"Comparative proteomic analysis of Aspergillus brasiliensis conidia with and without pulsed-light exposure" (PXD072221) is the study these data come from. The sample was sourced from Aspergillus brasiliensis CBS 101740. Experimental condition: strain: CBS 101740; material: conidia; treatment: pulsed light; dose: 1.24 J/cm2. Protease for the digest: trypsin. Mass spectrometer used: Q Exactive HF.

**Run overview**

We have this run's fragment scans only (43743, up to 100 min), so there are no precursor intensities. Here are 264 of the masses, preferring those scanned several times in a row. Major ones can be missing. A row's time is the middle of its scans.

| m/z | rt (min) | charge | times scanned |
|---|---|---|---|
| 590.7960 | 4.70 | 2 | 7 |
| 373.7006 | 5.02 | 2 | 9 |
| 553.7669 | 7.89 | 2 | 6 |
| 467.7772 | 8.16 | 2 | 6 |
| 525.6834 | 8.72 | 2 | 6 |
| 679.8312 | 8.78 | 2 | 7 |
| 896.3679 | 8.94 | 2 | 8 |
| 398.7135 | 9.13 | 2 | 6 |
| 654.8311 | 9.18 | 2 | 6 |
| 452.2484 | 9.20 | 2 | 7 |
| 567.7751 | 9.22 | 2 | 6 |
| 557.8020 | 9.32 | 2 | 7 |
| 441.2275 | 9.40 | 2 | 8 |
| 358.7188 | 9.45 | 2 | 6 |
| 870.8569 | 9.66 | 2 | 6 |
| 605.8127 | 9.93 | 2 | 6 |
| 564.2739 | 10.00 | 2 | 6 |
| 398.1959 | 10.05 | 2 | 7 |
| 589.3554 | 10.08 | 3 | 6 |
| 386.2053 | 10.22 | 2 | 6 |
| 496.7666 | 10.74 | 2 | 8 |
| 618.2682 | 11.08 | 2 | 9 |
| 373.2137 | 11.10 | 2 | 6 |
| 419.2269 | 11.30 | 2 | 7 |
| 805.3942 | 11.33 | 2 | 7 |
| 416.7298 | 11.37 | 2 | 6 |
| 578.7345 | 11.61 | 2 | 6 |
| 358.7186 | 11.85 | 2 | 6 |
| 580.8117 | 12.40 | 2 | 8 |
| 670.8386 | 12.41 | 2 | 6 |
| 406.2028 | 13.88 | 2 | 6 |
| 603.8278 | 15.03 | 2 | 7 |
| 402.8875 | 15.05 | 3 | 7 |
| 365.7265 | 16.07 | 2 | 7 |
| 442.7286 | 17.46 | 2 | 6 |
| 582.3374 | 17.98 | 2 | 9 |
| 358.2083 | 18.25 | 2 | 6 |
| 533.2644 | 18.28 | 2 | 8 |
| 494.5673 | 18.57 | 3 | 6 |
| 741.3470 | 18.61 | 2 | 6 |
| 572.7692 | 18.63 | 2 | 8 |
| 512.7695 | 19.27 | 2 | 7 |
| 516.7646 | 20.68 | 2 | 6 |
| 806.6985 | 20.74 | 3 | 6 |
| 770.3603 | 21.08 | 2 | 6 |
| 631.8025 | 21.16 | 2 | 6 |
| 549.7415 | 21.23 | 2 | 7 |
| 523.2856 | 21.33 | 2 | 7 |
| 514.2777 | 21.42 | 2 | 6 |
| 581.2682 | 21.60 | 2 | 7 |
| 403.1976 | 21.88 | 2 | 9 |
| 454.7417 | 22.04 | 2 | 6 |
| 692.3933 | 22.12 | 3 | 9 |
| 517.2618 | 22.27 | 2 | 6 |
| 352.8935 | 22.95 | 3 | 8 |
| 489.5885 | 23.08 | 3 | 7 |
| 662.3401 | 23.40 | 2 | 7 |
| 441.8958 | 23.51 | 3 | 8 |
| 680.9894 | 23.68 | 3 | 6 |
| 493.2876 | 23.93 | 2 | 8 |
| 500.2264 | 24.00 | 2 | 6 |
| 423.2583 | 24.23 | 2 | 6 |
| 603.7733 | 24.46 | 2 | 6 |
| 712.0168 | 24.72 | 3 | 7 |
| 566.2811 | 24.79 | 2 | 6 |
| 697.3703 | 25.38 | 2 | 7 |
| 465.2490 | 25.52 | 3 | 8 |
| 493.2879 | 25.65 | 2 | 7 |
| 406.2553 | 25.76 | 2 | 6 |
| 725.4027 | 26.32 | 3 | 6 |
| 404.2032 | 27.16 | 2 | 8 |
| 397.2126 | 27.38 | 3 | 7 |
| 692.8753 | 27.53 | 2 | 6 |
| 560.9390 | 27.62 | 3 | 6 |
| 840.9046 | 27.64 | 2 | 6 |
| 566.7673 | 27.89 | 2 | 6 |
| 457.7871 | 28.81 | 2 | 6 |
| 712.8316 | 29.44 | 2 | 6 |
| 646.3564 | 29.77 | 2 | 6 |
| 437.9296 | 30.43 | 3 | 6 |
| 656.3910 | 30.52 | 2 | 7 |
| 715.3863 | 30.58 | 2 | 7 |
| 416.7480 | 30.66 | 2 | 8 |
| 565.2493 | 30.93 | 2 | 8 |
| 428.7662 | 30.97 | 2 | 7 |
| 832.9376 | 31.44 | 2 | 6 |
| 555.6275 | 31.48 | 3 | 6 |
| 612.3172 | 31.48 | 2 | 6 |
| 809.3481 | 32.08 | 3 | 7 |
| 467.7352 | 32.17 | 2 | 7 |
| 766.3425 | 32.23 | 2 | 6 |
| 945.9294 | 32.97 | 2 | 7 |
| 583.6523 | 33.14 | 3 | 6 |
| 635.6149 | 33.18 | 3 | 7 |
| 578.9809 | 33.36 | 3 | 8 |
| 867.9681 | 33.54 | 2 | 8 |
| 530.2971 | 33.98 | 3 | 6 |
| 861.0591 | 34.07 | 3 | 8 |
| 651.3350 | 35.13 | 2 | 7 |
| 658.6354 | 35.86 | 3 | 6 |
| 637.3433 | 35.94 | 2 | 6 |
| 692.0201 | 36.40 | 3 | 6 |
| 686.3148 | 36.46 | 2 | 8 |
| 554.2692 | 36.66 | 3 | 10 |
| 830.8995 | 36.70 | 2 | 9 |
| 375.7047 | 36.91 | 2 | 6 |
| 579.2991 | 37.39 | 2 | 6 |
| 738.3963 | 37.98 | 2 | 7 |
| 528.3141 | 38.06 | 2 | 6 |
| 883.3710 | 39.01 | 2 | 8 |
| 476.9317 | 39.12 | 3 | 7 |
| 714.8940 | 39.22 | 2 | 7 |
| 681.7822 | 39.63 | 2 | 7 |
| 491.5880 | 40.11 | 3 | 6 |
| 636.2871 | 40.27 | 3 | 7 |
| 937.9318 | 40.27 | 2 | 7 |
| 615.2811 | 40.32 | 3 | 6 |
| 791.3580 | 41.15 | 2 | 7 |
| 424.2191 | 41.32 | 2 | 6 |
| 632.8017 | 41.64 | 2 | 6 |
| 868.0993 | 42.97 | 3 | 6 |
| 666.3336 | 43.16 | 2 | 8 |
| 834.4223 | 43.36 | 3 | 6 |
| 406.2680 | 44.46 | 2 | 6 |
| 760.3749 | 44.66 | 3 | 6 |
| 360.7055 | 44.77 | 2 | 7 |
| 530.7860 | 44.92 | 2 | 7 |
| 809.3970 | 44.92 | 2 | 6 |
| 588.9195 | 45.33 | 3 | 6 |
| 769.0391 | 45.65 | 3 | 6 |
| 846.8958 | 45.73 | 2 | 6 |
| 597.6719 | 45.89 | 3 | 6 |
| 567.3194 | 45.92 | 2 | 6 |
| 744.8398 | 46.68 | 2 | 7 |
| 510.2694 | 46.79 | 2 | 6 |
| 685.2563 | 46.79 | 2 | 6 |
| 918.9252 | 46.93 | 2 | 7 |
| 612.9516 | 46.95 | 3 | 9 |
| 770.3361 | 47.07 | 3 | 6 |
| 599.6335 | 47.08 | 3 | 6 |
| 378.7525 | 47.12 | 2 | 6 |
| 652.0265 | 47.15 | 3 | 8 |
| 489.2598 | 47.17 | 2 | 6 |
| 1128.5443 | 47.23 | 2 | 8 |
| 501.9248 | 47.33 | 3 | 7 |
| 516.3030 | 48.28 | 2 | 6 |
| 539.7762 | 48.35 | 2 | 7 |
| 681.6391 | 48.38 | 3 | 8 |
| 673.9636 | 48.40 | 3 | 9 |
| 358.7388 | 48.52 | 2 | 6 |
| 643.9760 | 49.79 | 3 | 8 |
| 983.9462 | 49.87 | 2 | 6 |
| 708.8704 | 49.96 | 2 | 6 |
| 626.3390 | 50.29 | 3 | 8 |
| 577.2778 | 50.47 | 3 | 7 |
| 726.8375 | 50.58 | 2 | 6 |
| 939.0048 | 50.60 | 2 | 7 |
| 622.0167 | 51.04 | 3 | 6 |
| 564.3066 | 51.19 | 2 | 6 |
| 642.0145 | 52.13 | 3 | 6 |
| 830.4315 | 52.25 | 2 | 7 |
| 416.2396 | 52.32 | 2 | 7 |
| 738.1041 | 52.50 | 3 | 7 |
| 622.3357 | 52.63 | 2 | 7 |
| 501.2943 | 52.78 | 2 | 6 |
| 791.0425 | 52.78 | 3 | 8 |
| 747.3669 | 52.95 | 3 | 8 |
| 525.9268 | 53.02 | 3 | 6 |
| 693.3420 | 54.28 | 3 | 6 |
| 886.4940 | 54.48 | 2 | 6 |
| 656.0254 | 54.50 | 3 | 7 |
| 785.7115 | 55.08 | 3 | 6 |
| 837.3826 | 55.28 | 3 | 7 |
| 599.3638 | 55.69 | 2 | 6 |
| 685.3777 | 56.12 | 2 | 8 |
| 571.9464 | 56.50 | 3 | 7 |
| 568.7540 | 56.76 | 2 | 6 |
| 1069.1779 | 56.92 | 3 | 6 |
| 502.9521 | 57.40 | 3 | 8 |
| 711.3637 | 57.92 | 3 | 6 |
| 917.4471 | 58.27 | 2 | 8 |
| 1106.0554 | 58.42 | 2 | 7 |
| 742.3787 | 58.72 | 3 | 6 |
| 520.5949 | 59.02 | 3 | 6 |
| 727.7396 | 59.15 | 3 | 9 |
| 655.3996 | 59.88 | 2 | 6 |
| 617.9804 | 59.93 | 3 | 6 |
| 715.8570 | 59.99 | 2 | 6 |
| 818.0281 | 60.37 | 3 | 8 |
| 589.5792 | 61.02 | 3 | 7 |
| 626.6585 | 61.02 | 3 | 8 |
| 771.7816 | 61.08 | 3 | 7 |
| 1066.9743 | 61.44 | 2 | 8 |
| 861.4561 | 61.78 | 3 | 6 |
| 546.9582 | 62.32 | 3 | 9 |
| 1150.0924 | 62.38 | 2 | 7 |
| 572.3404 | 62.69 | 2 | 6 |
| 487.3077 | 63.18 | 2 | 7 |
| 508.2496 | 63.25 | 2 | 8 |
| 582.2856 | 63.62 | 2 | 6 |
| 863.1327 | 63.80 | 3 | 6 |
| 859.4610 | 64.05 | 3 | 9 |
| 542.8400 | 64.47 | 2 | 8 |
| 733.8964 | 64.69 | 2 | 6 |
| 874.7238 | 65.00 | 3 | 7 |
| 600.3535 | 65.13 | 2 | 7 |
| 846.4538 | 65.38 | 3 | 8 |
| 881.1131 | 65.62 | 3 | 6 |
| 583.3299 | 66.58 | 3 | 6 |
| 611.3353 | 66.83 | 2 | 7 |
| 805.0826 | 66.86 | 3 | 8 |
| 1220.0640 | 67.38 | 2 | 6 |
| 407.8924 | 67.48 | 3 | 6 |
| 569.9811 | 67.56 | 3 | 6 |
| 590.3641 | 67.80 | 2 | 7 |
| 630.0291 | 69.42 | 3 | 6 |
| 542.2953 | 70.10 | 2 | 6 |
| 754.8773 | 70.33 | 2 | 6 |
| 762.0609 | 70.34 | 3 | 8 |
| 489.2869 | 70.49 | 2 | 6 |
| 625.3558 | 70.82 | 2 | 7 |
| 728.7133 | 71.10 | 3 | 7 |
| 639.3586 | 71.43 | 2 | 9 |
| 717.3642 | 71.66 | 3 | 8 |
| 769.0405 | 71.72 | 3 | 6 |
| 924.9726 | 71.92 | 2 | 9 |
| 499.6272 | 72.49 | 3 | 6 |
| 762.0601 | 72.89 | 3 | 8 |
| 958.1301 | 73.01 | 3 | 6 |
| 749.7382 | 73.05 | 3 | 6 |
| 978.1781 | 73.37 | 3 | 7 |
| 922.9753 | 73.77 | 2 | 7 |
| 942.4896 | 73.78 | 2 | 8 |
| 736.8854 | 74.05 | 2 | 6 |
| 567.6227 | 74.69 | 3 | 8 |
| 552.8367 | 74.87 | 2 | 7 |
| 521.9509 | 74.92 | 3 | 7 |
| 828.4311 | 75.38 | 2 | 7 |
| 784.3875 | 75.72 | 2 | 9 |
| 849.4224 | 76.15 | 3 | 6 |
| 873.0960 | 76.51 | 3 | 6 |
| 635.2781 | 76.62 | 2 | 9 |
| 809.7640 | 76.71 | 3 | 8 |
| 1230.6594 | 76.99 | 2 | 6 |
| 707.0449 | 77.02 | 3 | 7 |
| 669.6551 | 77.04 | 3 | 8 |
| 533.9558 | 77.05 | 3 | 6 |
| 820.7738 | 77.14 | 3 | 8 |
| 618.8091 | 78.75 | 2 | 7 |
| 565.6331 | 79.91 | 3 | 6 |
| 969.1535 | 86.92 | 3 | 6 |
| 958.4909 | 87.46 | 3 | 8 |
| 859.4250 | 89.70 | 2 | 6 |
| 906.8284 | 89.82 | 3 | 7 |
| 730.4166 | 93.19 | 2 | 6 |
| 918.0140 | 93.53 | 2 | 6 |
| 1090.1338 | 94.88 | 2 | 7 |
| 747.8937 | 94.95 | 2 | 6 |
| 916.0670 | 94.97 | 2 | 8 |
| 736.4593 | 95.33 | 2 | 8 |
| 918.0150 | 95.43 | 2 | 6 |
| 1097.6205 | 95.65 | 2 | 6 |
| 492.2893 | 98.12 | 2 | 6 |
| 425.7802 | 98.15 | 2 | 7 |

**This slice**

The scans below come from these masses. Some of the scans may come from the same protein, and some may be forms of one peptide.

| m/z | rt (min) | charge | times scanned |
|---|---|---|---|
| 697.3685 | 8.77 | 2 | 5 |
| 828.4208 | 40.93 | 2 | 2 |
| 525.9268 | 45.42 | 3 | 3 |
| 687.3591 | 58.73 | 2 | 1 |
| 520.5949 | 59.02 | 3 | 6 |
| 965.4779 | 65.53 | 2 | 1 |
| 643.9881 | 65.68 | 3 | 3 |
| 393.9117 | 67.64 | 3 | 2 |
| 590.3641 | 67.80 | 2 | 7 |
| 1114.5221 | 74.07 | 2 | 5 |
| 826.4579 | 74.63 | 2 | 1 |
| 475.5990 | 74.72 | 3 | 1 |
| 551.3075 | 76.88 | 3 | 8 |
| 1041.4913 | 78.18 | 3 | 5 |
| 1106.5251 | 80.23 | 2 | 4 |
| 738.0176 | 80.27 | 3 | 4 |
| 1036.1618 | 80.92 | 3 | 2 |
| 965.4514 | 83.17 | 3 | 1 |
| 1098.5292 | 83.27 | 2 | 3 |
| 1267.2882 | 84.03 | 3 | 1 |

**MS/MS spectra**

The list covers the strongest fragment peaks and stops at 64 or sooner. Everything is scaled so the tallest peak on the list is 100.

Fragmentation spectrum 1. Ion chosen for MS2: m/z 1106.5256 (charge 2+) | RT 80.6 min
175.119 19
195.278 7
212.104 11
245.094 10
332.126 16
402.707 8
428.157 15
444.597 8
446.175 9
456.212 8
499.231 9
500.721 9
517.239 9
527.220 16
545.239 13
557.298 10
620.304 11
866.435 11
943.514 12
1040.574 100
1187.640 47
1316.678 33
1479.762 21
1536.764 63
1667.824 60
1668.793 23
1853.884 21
Assigned peaks: 175.119 (y1 +R); 620.304 (y5); 943.514 (y8 +PLL); 1040.574 (y9 +P); 1187.640 (y10 +F); 1316.678 (y11 +E); 1479.762 (y12 +Y); 1536.764 (y13 +G); 1667.824 (y14 +M); 1853.884 (y16 +SV); 212.104 (b2 +NP); 446.175 (b4 +M[Oxidation]S); 545.239 (b5 +V); 428.157 (b4-H2O); 527.220 (b5-H2O); 245.094 (internal PM[Oxidation]); 332.126 (internal PM[Oxidation]S)
Candidates, best first: {"NPM[Oxidation]SVMGYEFPPLLQTTDR": "high, 99%"}

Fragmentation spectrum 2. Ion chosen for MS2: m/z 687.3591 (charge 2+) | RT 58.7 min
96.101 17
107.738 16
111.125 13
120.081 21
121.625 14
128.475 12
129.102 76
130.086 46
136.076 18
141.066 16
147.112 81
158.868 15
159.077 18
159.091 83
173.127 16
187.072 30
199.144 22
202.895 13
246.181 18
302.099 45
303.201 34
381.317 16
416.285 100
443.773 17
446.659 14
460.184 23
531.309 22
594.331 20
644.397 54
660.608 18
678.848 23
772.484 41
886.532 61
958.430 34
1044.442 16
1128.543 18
Assigned peaks: 147.112 (y1 +K); 246.181 (y2 +V); 303.201 (y3 +G); 416.285 (y4 +L); 531.309 (y5 +D); 644.397 (y6 +L); 772.484 (y7 +K); 886.532 (y8 +N); 443.773 (y8++); 594.331 (y10++ +DW); 187.072 (b2 +AD); 302.099 (b3 +D); 958.430 (b8); 1128.543 (b10 +LG); 129.102 (y1-H2O); 130.086 (y1-NH3); 159.077 (a2); 678.848 (prec-NH3++); 159.091 (imm(W))
Candidates, best first: {"ADDWNKLDLGVK": "high, 99%"}

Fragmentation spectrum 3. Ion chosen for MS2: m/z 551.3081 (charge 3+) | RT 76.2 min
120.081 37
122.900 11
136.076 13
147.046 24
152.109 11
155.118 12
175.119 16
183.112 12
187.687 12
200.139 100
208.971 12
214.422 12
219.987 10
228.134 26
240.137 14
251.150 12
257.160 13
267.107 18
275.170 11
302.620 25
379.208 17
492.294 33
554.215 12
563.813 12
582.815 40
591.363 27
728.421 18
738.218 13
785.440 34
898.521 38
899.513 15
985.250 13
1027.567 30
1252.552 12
Assigned peaks: 175.119 (y1 +R); 379.208 (y3 +GF); 492.294 (y4 +L); 591.363 (y5 +V); 728.421 (y6 +H); 785.440 (y7 +G); 898.521 (y8 +L); 1027.567 (y9 +E); 582.815 (y10++ +H); 228.134 (b2 +NI); 200.139 (a2); 251.150 (internal LH); 267.107 (internal HE); 120.081 (imm(F))
Candidates, best first: {"NIFLHELGHVLGFR": "high, 99%"}

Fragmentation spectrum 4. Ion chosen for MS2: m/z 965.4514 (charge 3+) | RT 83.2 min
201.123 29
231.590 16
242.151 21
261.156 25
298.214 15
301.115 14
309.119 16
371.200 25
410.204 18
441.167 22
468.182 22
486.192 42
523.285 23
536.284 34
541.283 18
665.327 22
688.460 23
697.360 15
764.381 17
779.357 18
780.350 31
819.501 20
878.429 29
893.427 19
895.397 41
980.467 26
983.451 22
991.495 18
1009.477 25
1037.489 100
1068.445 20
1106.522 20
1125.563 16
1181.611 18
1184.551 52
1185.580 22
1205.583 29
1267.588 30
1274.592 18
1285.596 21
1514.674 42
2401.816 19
Assigned peaks: 261.156 (y2 +NK); 536.284 (y4 +FQ); 665.327 (y5 +E); 780.350 (y6 +D); 893.427 (y7 +L); 980.467 (y8 +S); 1037.489 (y9 +G); 1184.551 (y10 +F); 1285.596 (y11 +T); 1514.674 (y13 +ND); 486.192 (b6); 895.397 (b11); 1267.588 (b15); 991.495 (y18-H2O++); 468.182 (b6-H2O); 201.123 (internal LS); 242.151 (internal GAL); 301.115 (internal GGGE); 410.204 (internal PPSGA); 523.285 (internal PPSGAL)
Candidates, best first: {"NAGGGEPPSGALSTAINDTFGSLDEFQNK": "fairly high, 90%"}

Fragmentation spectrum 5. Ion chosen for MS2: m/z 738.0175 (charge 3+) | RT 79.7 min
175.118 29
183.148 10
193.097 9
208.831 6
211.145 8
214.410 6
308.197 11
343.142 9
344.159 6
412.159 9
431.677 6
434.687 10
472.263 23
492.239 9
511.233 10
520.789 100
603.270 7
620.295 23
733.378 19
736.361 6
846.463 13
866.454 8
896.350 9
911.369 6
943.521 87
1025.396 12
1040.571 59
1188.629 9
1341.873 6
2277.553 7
Same neutral mass as scan 1, in a different charge state. A modification may sit on another residue here, which would move the fragments between the two sites. Shared peaks include scan 1's y1, y5, y8 and y9.
Assigned peaks: 175.118 (y1 +R); 492.239 (y4 +TTD); 620.295 (y5 +Q); 733.378 (y6 +L); 846.463 (y7 +L); 943.521 (y8 +P); 472.263 (y8++); 1040.571 (y9 +P); 520.789 (y9++); 343.142 (b3 +NPM); 896.350 (b8); 1025.396 (b9 +E); 603.270 (y5-NH3); 412.159 (b4-H2O); 511.233 (b5-H2O); 183.148 (internal PL-CO); 211.145 (internal PL); 308.197 (internal PPL)
Candidates, best first: {"NPMSVM[Oxidation]GYEFPPLLQTTDR": "high, 98%"}

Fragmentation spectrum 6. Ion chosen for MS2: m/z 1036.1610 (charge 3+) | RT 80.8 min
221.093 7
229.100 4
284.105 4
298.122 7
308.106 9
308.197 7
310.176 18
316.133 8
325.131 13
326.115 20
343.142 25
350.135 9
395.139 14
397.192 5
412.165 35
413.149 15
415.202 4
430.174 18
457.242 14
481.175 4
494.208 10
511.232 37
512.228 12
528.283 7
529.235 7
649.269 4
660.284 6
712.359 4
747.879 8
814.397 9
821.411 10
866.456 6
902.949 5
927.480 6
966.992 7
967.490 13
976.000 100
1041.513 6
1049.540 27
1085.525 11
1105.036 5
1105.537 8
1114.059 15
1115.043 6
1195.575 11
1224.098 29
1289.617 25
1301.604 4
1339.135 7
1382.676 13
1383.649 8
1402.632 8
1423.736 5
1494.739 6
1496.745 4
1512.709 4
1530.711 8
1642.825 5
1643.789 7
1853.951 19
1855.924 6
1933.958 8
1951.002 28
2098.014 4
Assigned peaks: 310.176 (y2 +YK); 457.242 (y3 +F); 528.283 (y4 +A); 814.397 (y7 +SAQ); 1085.525 (y9 +RD); 1301.604 (y11 +TD); 1402.632 (y12 +T); 1530.711 (y13 +Q); 1643.789 (y14 +L); 1853.951 (y16 +PL); 927.480 (y16++); 1951.002 (y17 +P); 976.000 (y17++); 1049.540 (y18++ +F); 1114.059 (y19++ +E); 1195.575 (y20++ +Y); 1224.098 (y21++ +G); 1289.617 (y22++ +M); 1339.135 (y23++ +V); 1382.676 (y24++ +S); 343.142 (b3 +NPM); 430.174 (b4 +S); 529.235 (b5 +V); 660.284 (b6 +M); 1512.709 (y13-H2O); 1933.958 (y17-NH3); 966.992 (y17-H2O++); 967.490 (y17-NH3++); 1105.036 (y19-H2O++); 1105.537 (y19-NH3++); 325.131 (b3-H2O); 326.115 (b3-NH3); 412.165 (b4-H2O); 413.149 (b4-NH3); 511.232 (b5-H2O); 221.093 (internal GY); 229.100 (internal PM); 298.122 (internal PMS-H2O); 308.197 (internal PPL); 316.133 (internal PMS); 350.135 (internal GYE); 415.202 (internal PMSV); 481.175 (internal MGYE)
Candidates, best first: {"NPMSVMGYEFPPLLQTTDRDSAQAFYK": "high, 99%"}

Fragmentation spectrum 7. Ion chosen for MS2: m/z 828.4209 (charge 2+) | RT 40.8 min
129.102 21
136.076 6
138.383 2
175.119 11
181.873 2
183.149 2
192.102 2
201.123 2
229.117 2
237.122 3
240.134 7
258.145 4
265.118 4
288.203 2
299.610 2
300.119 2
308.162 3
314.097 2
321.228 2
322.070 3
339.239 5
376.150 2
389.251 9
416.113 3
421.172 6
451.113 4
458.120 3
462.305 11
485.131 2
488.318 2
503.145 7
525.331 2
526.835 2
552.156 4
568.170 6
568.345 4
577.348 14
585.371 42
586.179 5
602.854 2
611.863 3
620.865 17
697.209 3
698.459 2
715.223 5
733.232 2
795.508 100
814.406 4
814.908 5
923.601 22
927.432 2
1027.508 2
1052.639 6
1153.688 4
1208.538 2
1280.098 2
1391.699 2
Assigned peaks: 175.119 (y1 +R); 288.203 (y2 +I); 389.251 (y3 +T); 488.318 (y4 +V); 585.371 (y5 +P); 698.459 (y6 +I); 795.508 (y7 +P); 923.601 (y8 +K); 462.305 (y8++); 1052.639 (y9 +E); 1153.688 (y10 +T); 577.348 (y10++); 620.865 (y11++ +S); 1391.699 (y12 +C[Trioxidation]); 265.118 (b2 +YT); 416.113 (b3 +C[Trioxidation]); 503.145 (b4 +S); 733.232 (b6 +TE); 568.345 (y5-NH3); 611.863 (y11-H2O++); 485.131 (b4-H2O); 586.179 (b5-H2O); 715.223 (b6-H2O); 237.122 (a2); 201.123 (internal VT); 240.134 (internal EK-H2O); 258.145 (internal EK); 339.239 (internal KPI); 136.076 (imm(Y))
Candidates, best first: {"YTC[Trioxidation]STEKPIPVTIR": "fairly high, 90%"}

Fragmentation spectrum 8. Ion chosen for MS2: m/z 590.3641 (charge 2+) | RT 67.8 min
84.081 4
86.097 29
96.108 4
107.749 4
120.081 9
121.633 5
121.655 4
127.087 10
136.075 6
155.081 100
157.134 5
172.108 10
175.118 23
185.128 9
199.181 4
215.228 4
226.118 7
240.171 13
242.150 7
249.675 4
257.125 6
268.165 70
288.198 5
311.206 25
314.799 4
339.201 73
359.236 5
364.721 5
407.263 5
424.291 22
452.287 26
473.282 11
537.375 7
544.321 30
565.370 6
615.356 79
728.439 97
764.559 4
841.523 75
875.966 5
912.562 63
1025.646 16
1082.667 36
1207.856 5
Assigned peaks: 175.118 (y1 +R); 288.198 (y2 +L); 359.236 (y3 +A); 473.282 (y4 +N); 544.321 (y5 +A); 615.356 (y6 +A); 728.439 (y7 +L); 364.721 (y7++); 841.523 (y8 +L); 912.562 (y9 +A); 1025.646 (y10 +L); 1082.667 (y11 +G); 155.081 (b2 +PG); 268.165 (b3 +L); 339.201 (b4 +A); 452.287 (b5 +L); 565.370 (b6 +L); 127.087 (a2); 240.171 (a3); 311.206 (a4); 424.291 (a5); 537.375 (a6); 157.134 (internal LA-CO); 185.128 (internal LA); 242.150 (internal GLA); 257.125 (internal AAN); 86.097 (imm(L/I))
Candidates, best first: {"PGLALLAANALR": "high, 99%"}

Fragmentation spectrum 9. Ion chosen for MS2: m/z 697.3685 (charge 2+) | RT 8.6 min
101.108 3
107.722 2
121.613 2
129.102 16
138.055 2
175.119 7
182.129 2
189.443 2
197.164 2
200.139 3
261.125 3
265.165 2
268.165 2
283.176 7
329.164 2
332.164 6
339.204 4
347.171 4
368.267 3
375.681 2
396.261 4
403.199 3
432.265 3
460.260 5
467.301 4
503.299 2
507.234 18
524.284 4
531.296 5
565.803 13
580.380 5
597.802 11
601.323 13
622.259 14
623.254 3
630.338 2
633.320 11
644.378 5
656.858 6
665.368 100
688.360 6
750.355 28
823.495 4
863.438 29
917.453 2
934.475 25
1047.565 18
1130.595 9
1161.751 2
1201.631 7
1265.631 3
Assigned peaks: -
Candidates, best first: none found

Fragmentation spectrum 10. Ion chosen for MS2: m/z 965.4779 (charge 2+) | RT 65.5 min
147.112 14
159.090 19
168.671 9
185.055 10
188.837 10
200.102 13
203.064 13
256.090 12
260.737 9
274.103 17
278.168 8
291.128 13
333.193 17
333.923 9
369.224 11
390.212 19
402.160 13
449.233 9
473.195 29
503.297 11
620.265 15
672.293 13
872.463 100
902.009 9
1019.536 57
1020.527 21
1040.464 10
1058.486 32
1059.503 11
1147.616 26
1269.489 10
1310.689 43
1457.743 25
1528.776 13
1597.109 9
Assigned peaks: 147.112 (y1 +K); 333.193 (y2 +W); 390.212 (y3 +G); 503.297 (y4 +L); 872.463 (y8); 1019.536 (y9 +F); 1147.616 (y10 +K); 1310.689 (y11 +Y); 1457.743 (y12 +F); 1528.776 (y13 +A); 203.064 (b2 +DS); 274.103 (b3 +A); 402.160 (b4 +Q); 473.195 (b5 +A); 620.265 (b6 +F); 1058.486 (b9 +YKF); 185.055 (b2-H2O); 256.090 (b3-H2O); 1040.464 (b9-H2O); 200.102 (internal AQ); 159.090 (imm(W))
Candidates, best first: {"DSAQAFYKFPGSQLGWK": "high, 99%"}

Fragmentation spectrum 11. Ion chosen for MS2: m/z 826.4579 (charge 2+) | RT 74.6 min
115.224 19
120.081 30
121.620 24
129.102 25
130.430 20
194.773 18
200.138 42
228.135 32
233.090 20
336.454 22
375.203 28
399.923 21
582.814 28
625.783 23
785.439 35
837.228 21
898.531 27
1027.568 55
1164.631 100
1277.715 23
The same neutral mass as scan 3, in a different charge state, but 2 min earlier. Shared peaks include that scan's b2, y7, y8, y9 and y10++.
Assigned peaks: 785.439 (y7); 898.531 (y8 +L); 1027.568 (y9 +E); 1164.631 (y10 +H); 582.814 (y10++); 1277.715 (y11 +L); 228.135 (b2 +NI); 375.203 (b3 +F); 200.138 (a2); 120.081 (imm(F))
Candidates, best first: {"NIFLHELGHVLGFR": "fairly high, 90%"}

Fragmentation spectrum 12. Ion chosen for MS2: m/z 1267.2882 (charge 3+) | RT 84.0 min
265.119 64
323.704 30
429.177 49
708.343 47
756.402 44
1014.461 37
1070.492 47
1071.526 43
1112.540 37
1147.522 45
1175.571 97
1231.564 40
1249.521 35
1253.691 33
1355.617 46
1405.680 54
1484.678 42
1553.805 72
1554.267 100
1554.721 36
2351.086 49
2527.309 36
Assigned peaks: 708.343 (y5); 1355.617 (y10); 1484.678 (y11 +E); 1070.492 (y17++); 1175.571 (y19++ +PL); 1405.680 (y23++); 265.119 (b2 +TY)
Candidates, best first: {"TYANQDPVVGQFQPLLGIDAWEHAYYLQYQNR isolated at M+2": "low, 55%", "another sequence or form": "low, 45%"}

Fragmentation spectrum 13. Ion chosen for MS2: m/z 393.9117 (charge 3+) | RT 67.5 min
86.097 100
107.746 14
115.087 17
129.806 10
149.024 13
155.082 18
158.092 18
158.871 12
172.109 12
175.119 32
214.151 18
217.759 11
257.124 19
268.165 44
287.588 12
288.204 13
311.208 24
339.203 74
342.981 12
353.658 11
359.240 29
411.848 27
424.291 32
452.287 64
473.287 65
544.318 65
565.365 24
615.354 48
Same neutral mass as scan 8, in a different charge state and at about the same time. Recurring here: scan 8's b5, b6, y1, y2, y3, y4, y5 and y6.
Assigned peaks: 175.119 (y1 +R); 288.204 (y2 +L); 359.240 (y3 +A); 473.287 (y4 +N); 544.318 (y5 +A); 615.354 (y6 +A); 155.082 (b2 +PG); 268.165 (b3 +L); 339.203 (b4 +A); 452.287 (b5 +L); 565.365 (b6 +L); 158.092 (y1-NH3); 311.208 (a4); 424.291 (a5); 257.124 (internal AAN); 86.097 (imm(L/I))
Candidates, best first: {"PGLALLAANALR": "high, 99%"}

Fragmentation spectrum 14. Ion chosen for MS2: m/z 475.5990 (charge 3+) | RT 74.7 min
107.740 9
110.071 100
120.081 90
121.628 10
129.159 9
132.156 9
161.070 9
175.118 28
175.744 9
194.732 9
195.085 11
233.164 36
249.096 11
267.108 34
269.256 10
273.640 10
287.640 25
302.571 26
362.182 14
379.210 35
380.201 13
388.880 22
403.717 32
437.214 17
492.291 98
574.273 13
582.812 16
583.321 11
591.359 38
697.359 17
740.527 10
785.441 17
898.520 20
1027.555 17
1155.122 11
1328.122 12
Relative to scan 11, the neutral mass is about 227.13 Da lighter. Shared peaks include scan 11's y7, y8, y9 and y10++.
Assigned peaks: 175.118 (y1 +R); 379.210 (y3 +GF); 492.291 (y4 +L); 591.359 (y5 +V); 785.441 (y7 +GH); 898.520 (y8 +L); 1027.555 (y9 +E); 582.812 (y10++ +H); 388.880 (y10+++); 697.359 (b6); 362.182 (y3-NH3); 380.201 (b3-H2O); 233.164 (a2); 195.085 (internal GH); 249.096 (internal HE-H2O); 267.108 (internal HE); 437.214 (internal HELG); 110.071 (imm(H)); 120.081 (imm(F))
Candidates, best first: {"FLHELGHVLGFR": "high, 99%"}

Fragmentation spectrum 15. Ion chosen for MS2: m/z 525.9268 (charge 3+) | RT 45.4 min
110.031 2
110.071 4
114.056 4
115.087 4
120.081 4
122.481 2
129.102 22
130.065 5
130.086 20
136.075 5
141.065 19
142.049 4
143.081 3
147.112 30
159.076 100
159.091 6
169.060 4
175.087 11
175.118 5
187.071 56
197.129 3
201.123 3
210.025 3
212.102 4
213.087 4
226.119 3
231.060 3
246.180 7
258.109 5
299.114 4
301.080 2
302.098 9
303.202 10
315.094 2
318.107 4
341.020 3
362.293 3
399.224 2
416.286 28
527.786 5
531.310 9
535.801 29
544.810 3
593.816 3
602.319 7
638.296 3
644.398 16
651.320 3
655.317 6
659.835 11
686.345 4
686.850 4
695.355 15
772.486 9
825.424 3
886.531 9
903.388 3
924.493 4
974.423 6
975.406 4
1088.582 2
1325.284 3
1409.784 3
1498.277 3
Against scan 2, this peptide measures about 202.05 Da heavier. Shared peaks include scan 2's y1, y2, y3, y4, y5, y6, y7 and y8. Moved by the same mass, divided by the ion's charge: that scan's y8++ to 544.810 (y9++ here), y10++ to 695.355 (y12++ here).
Assigned peaks: 147.112 (y1 +K); 246.180 (y2 +V); 303.202 (y3 +G); 416.286 (y4 +L); 531.310 (y5 +D); 644.398 (y6 +L); 772.486 (y7 +K); 886.531 (y8 +N); 544.810 (y9++ +W[Oxidation]); 602.319 (y10++ +D); 659.835 (y11++ +D); 695.355 (y12++ +A); 187.071 (b2 +DA); 258.109 (b3 +A); 129.102 (y1-H2O); 130.086 (y1-NH3); 535.801 (y9-H2O++); 593.816 (y10-NH3++); 651.320 (y11-NH3++); 686.345 (y12-H2O++); 686.850 (y12-NH3++); 169.060 (b2-H2O); 159.076 (a2); 115.087 (internal AA-CO); 143.081 (internal AA); 231.060 (internal DD); 302.098 (internal ADD); 318.107 (internal DW[Oxidation]); 399.224 (internal LDLG); 159.091 (imm(W))
Candidates, best first: {"DAADDW[Oxidation]NKLDLGVK": "fairly high, 90%"}

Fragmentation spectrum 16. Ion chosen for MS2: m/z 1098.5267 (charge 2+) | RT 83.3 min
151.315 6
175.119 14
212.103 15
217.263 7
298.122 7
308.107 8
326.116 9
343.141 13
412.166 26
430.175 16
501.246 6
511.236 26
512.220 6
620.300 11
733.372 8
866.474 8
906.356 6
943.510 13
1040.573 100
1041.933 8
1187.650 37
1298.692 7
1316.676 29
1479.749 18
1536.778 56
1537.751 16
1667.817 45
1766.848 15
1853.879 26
Compared with scan 5, this peptide measures about 15.99 Da lighter. Recurring here: that scan's b3, y1, y5, y6, y8 and y9.
Assigned peaks: 175.119 (y1 +R); 620.300 (y5); 733.372 (y6 +L); 943.510 (y8 +PL); 1040.573 (y9 +P); 1187.650 (y10 +F); 1316.676 (y11 +E); 1479.749 (y12 +Y); 1536.778 (y13 +G); 1667.817 (y14 +M); 1766.848 (y15 +V); 1853.879 (y16 +S); 212.103 (b2 +NP); 343.141 (b3 +M); 430.175 (b4 +S); 1298.692 (y11-H2O); 326.116 (b3-NH3); 412.166 (b4-H2O); 511.236 (b5-H2O); 512.220 (b5-NH3)
Candidates, best first: {"NPMSVMGYEFPPLLQTTDR": "high, 99%"}

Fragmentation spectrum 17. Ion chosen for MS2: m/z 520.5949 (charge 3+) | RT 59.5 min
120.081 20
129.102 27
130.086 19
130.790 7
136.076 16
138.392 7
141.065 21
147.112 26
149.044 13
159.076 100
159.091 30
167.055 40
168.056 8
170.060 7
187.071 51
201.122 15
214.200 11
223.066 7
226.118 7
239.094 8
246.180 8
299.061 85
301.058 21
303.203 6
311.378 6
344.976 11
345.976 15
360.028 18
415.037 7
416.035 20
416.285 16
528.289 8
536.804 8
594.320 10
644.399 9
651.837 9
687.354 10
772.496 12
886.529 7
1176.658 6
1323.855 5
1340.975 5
Compared with scan 15, the neutral mass is about 16.00 Da lighter. Recurring here: scan 15's b2, y1, y2, y3, y4, y6, y7 and y8. Shifted by that mass, divided by the ion's charge: scan 15's y9++ to 536.804, y10++ to 594.320, y11++ to 651.837, y12++ to 687.354.
Assigned peaks: 147.112 (y1 +K); 246.180 (y2 +V); 303.203 (y3 +G); 416.285 (y4 +L); 644.399 (y6 +LD); 772.496 (y7 +K); 886.529 (y8 +N); 536.804 (y9++ +W); 594.320 (y10++ +D); 651.837 (y11++ +D); 687.354 (y12++ +A); 187.071 (b2 +DA); 129.102 (y1-H2O); 130.086 (y1-NH3); 528.289 (y9-NH3++); 159.076 (a2); 159.091 (imm(W))
Candidates, best first: {"DAADDWNKLDLGVK": "high, 99%"}

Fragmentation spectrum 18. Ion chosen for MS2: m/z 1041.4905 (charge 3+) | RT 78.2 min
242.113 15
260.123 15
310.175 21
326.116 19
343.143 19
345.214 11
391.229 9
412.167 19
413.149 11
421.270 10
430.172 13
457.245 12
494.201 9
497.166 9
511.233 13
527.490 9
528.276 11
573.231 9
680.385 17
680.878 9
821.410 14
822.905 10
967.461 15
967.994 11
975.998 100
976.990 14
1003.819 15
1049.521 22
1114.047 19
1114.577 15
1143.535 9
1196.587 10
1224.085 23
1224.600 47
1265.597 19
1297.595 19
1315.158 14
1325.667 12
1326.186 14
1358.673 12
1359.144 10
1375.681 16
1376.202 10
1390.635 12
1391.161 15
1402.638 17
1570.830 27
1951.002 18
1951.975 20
Against scan 6, the neutral mass is about 15.99 Da heavier. Shared peaks include scan 6's y3, y4, y12, y17, y17++, y18++, y19++ and y21++. Moved by the same mass, divided by the ion's charge: that scan's y22++ to 1297.595.
Assigned peaks: 310.175 (y2 +YK); 457.245 (y3 +F); 528.276 (y4 +A); 1402.638 (y12); 1951.002 (y17); 975.998 (y17++); 1049.521 (y18++ +F); 1114.047 (y19++ +E); 1224.085 (y21++ +GY); 1297.595 (y22++ +M[Oxidation]); 1390.635 (y24++ +SV); 343.143 (b3 +NPM); 430.172 (b4 +S); 967.461 (y17-NH3++); 1265.597 (y22-CH4SO++); 326.116 (b3-NH3); 412.167 (b4-H2O); 413.149 (b4-NH3); 511.233 (b5-H2O); 497.166 (internal M[Oxidation]GYE)
Candidates, best first: {"NPMSVM[Oxidation]GYEFPPLLQTTDRDSAQAFYK": "fairly high, 90%"}

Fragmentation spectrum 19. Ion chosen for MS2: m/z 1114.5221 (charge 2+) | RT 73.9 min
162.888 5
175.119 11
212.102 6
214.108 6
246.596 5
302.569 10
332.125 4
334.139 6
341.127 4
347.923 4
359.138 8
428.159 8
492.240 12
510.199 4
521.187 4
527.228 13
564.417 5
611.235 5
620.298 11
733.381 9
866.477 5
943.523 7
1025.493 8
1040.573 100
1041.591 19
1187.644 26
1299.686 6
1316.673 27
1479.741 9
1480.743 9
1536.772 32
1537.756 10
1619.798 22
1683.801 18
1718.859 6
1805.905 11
Relative to scan 1, this peptide measures about 15.99 Da heavier. Shared peaks include that scan's y1, y5, y8, y9, y10, y11, y12 and y13. Shifted by that mass: that scan's y14 to 1683.801.
Assigned peaks: 175.119 (y1 +R); 492.240 (y4 +TTD); 620.298 (y5 +Q); 733.381 (y6 +L); 943.523 (y8 +PL); 1040.573 (y9 +P); 1187.644 (y10 +F); 1316.673 (y11 +E); 1479.741 (y12 +Y); 1536.772 (y13 +G); 1683.801 (y14 +M[Oxidation]); 212.102 (b2 +NP); 359.138 (b3 +M[Oxidation]); 1619.798 (y14-CH4SO); 1805.905 (y16-CH4SO); 341.127 (b3-H2O); 428.159 (b4-H2O); 527.228 (b5-H2O); 332.125 (internal PM[Oxidation]S); 1480.743 (y12 iso1)
Candidates, best first: {"NPM[Oxidation]SVM[Oxidation]GYEFPPLLQTTDR": "high, 99%"}

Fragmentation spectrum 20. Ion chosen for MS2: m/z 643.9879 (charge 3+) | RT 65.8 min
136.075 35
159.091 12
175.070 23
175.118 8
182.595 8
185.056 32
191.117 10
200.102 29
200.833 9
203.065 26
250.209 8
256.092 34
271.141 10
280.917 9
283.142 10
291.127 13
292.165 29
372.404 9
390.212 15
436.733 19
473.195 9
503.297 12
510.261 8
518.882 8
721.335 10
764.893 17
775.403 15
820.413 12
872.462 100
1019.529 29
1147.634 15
The same neutral mass as scan 10, in a different charge state and at about the same time. Recurring here: that scan's b2, b5, y3, y4, y8, y9 and y10.
Assigned peaks: 390.212 (y3 +GWK); 503.297 (y4 +L); 775.403 (y7 +GSQ); 872.462 (y8 +P); 436.733 (y8++); 1019.529 (y9 +F); 510.261 (y9++); 1147.634 (y10 +K); 764.893 (y13++ +AFY); 203.065 (b2 +DS); 473.195 (b5 +AQA); 820.413 (y14-NH3++); 185.056 (b2-H2O); 256.092 (b3-H2O); 175.070 (a2); 200.102 (internal AQ); 271.141 (internal AQA); 292.165 (internal YK); 136.075 (imm(Y)); 159.091 (imm(W))
Candidates, best first: {"DSAQAFYKFPGSQLGWK": "high, 99%"}

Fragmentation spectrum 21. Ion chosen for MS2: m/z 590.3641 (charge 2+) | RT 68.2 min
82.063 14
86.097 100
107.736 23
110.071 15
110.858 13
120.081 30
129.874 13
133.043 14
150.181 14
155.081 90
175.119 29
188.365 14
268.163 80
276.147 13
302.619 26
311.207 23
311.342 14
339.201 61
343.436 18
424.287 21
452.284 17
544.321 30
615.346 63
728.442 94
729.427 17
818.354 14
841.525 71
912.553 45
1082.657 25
The same precursor as scan 8 and at about the same time. Recurring here: that scan's b5, y1, y5, y6, y7, y8, y9 and y11.
Assigned peaks: 175.119 (y1 +R); 544.321 (y5); 615.346 (y6 +A); 728.442 (y7 +L); 841.525 (y8 +L); 912.553 (y9 +A); 1082.657 (y11 +GL); 155.081 (b2 +PG); 268.163 (b3 +L); 339.201 (b4 +A); 452.284 (b5 +L); 311.207 (a4); 424.287 (a5); 86.097 (imm(L/I))
Candidates, best first: {"PGLALLAANALR": "high, 99%"}

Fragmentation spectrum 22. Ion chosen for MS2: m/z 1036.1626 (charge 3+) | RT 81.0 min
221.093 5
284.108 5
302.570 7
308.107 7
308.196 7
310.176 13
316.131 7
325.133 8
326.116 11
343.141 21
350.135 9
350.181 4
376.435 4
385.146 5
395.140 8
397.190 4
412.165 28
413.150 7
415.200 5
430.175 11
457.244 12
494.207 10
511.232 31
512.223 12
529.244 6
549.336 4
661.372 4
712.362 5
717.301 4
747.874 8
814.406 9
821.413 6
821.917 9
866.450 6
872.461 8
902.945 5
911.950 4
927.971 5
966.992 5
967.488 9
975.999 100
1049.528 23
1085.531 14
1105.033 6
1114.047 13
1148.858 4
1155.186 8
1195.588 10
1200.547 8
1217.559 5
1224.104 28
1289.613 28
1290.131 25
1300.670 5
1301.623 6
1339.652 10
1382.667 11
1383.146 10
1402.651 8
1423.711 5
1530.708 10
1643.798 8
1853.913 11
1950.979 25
The same precursor as scan 6 and at about the same time. Recurring here: scan 6's y17, y17++, y18++, y19++, y20++, y21++, y22++ and y24++.
Assigned peaks: 310.176 (y2 +YK); 457.244 (y3 +F); 814.406 (y7); 1085.531 (y9 +RD); 1200.547 (y10 +D); 1301.623 (y11 +T); 1402.651 (y12 +T); 1530.708 (y13 +Q); 1643.798 (y14 +L); 1853.913 (y16 +PL); 1950.979 (y17 +P); 975.999 (y17++); 1049.528 (y18++ +F); 1114.047 (y19++ +E); 1195.588 (y20++ +Y); 1224.104 (y21++ +G); 1289.613 (y22++ +M); 1382.667 (y24++ +SV); 343.141 (b3 +NPM); 430.175 (b4 +S); 529.244 (b5 +V); 717.301 (b7 +MG); 966.992 (y17-H2O++); 967.488 (y17-NH3++); 1105.033 (y19-H2O++); 325.133 (b3-H2O); 326.116 (b3-NH3); 412.165 (b4-H2O); 413.150 (b4-NH3); 511.232 (b5-H2O); 512.223 (b5-NH3); 1217.559 (b22-NH3++); 221.093 (internal GY); 308.196 (internal PPL); 316.131 (internal PMS); 350.135 (internal GYE); 415.200 (internal PMSV); 549.336 (internal PPLLQ)
Candidates, best first: {"NPMSVMGYEFPPLLQTTDRDSAQAFYK": "high, 99%"}

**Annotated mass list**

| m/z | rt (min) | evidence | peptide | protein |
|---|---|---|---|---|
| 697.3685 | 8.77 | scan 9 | unknown | - |
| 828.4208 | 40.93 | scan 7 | YTC[Trioxidation]STEKPIPVTIR | Peptidase metallopeptidase domain-containing protein (A0A1L9UZ32) |
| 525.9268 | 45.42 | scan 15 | DAADDW[Oxidation]NKLDLGVK | Peptidase metallopeptidase domain-containing protein (A0A1L9UZ32) |
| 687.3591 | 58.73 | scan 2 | ADDWNKLDLGVK | Peptidase metallopeptidase domain-containing protein (A0A1L9UZ32) |
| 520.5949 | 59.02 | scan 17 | DAADDWNKLDLGVK | Peptidase metallopeptidase domain-containing protein (A0A1L9UZ32) |
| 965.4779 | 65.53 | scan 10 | DSAQAFYKFPGSQLGWK | Peptidase metallopeptidase domain-containing protein (A0A1L9UZ32) |
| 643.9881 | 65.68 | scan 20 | DSAQAFYKFPGSQLGWK | Peptidase metallopeptidase domain-containing protein (A0A1L9UZ32) |
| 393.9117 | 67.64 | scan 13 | PGLALLAANALR | Peptidase metallopeptidase domain-containing protein (A0A1L9UZ32) |
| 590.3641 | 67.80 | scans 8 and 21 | PGLALLAANALR | Peptidase metallopeptidase domain-containing protein (A0A1L9UZ32) |
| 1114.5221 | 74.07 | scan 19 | NPM[Oxidation]SVM[Oxidation]GYEFPPLLQTTDR | Peptidase metallopeptidase domain-containing protein (A0A1L9UZ32) |
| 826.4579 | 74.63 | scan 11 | NIFLHELGHVLGFR | Peptidase metallopeptidase domain-containing protein (A0A1L9UZ32) |
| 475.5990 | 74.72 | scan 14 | FLHELGHVLGFR | Peptidase metallopeptidase domain-containing protein (A0A1L9UZ32) |
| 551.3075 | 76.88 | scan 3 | NIFLHELGHVLGFR | Peptidase metallopeptidase domain-containing protein (A0A1L9UZ32) |
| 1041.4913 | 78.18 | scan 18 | NPMSVM[Oxidation]GYEFPPLLQTTDRDSAQAFYK | Peptidase metallopeptidase domain-containing protein (A0A1L9UZ32) |
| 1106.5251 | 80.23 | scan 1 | NPM[Oxidation]SVMGYEFPPLLQTTDR | Peptidase metallopeptidase domain-containing protein (A0A1L9UZ32) |
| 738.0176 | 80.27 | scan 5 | NPMSVM[Oxidation]GYEFPPLLQTTDR | Peptidase metallopeptidase domain-containing protein (A0A1L9UZ32) |
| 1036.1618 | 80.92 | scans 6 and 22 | NPMSVMGYEFPPLLQTTDRDSAQAFYK | Peptidase metallopeptidase domain-containing protein (A0A1L9UZ32) |
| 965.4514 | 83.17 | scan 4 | NAGGGEPPSGALSTAINDTFGSLDEFQNK | Superoxide dismutase (A0A1L9UH95) |
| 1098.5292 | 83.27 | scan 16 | NPMSVMGYEFPPLLQTTDR | Peptidase metallopeptidase domain-containing protein (A0A1L9UZ32) |
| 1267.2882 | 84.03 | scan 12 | TYANQDPVVGQFQPLLGIDAWEHAYYLQYQNR isolated at M+2 (uncertain) | Superoxide dismutase (A0A1L9UH95), if the peptide is right |

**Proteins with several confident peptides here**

- Scans 1, 2, 3, 5, 6, 7, 8, 10, 11, 13, 14, 15, 16, 17, 18, 19, 20, 21 and 22: 9 peptides of Peptidase metallopeptidase domain-containing protein (ASPBRDRAFT_36076, A0A1L9UZ32). These scans cover residues 62-75, 115-140, 195-208 and 230-265 of its 284 residues.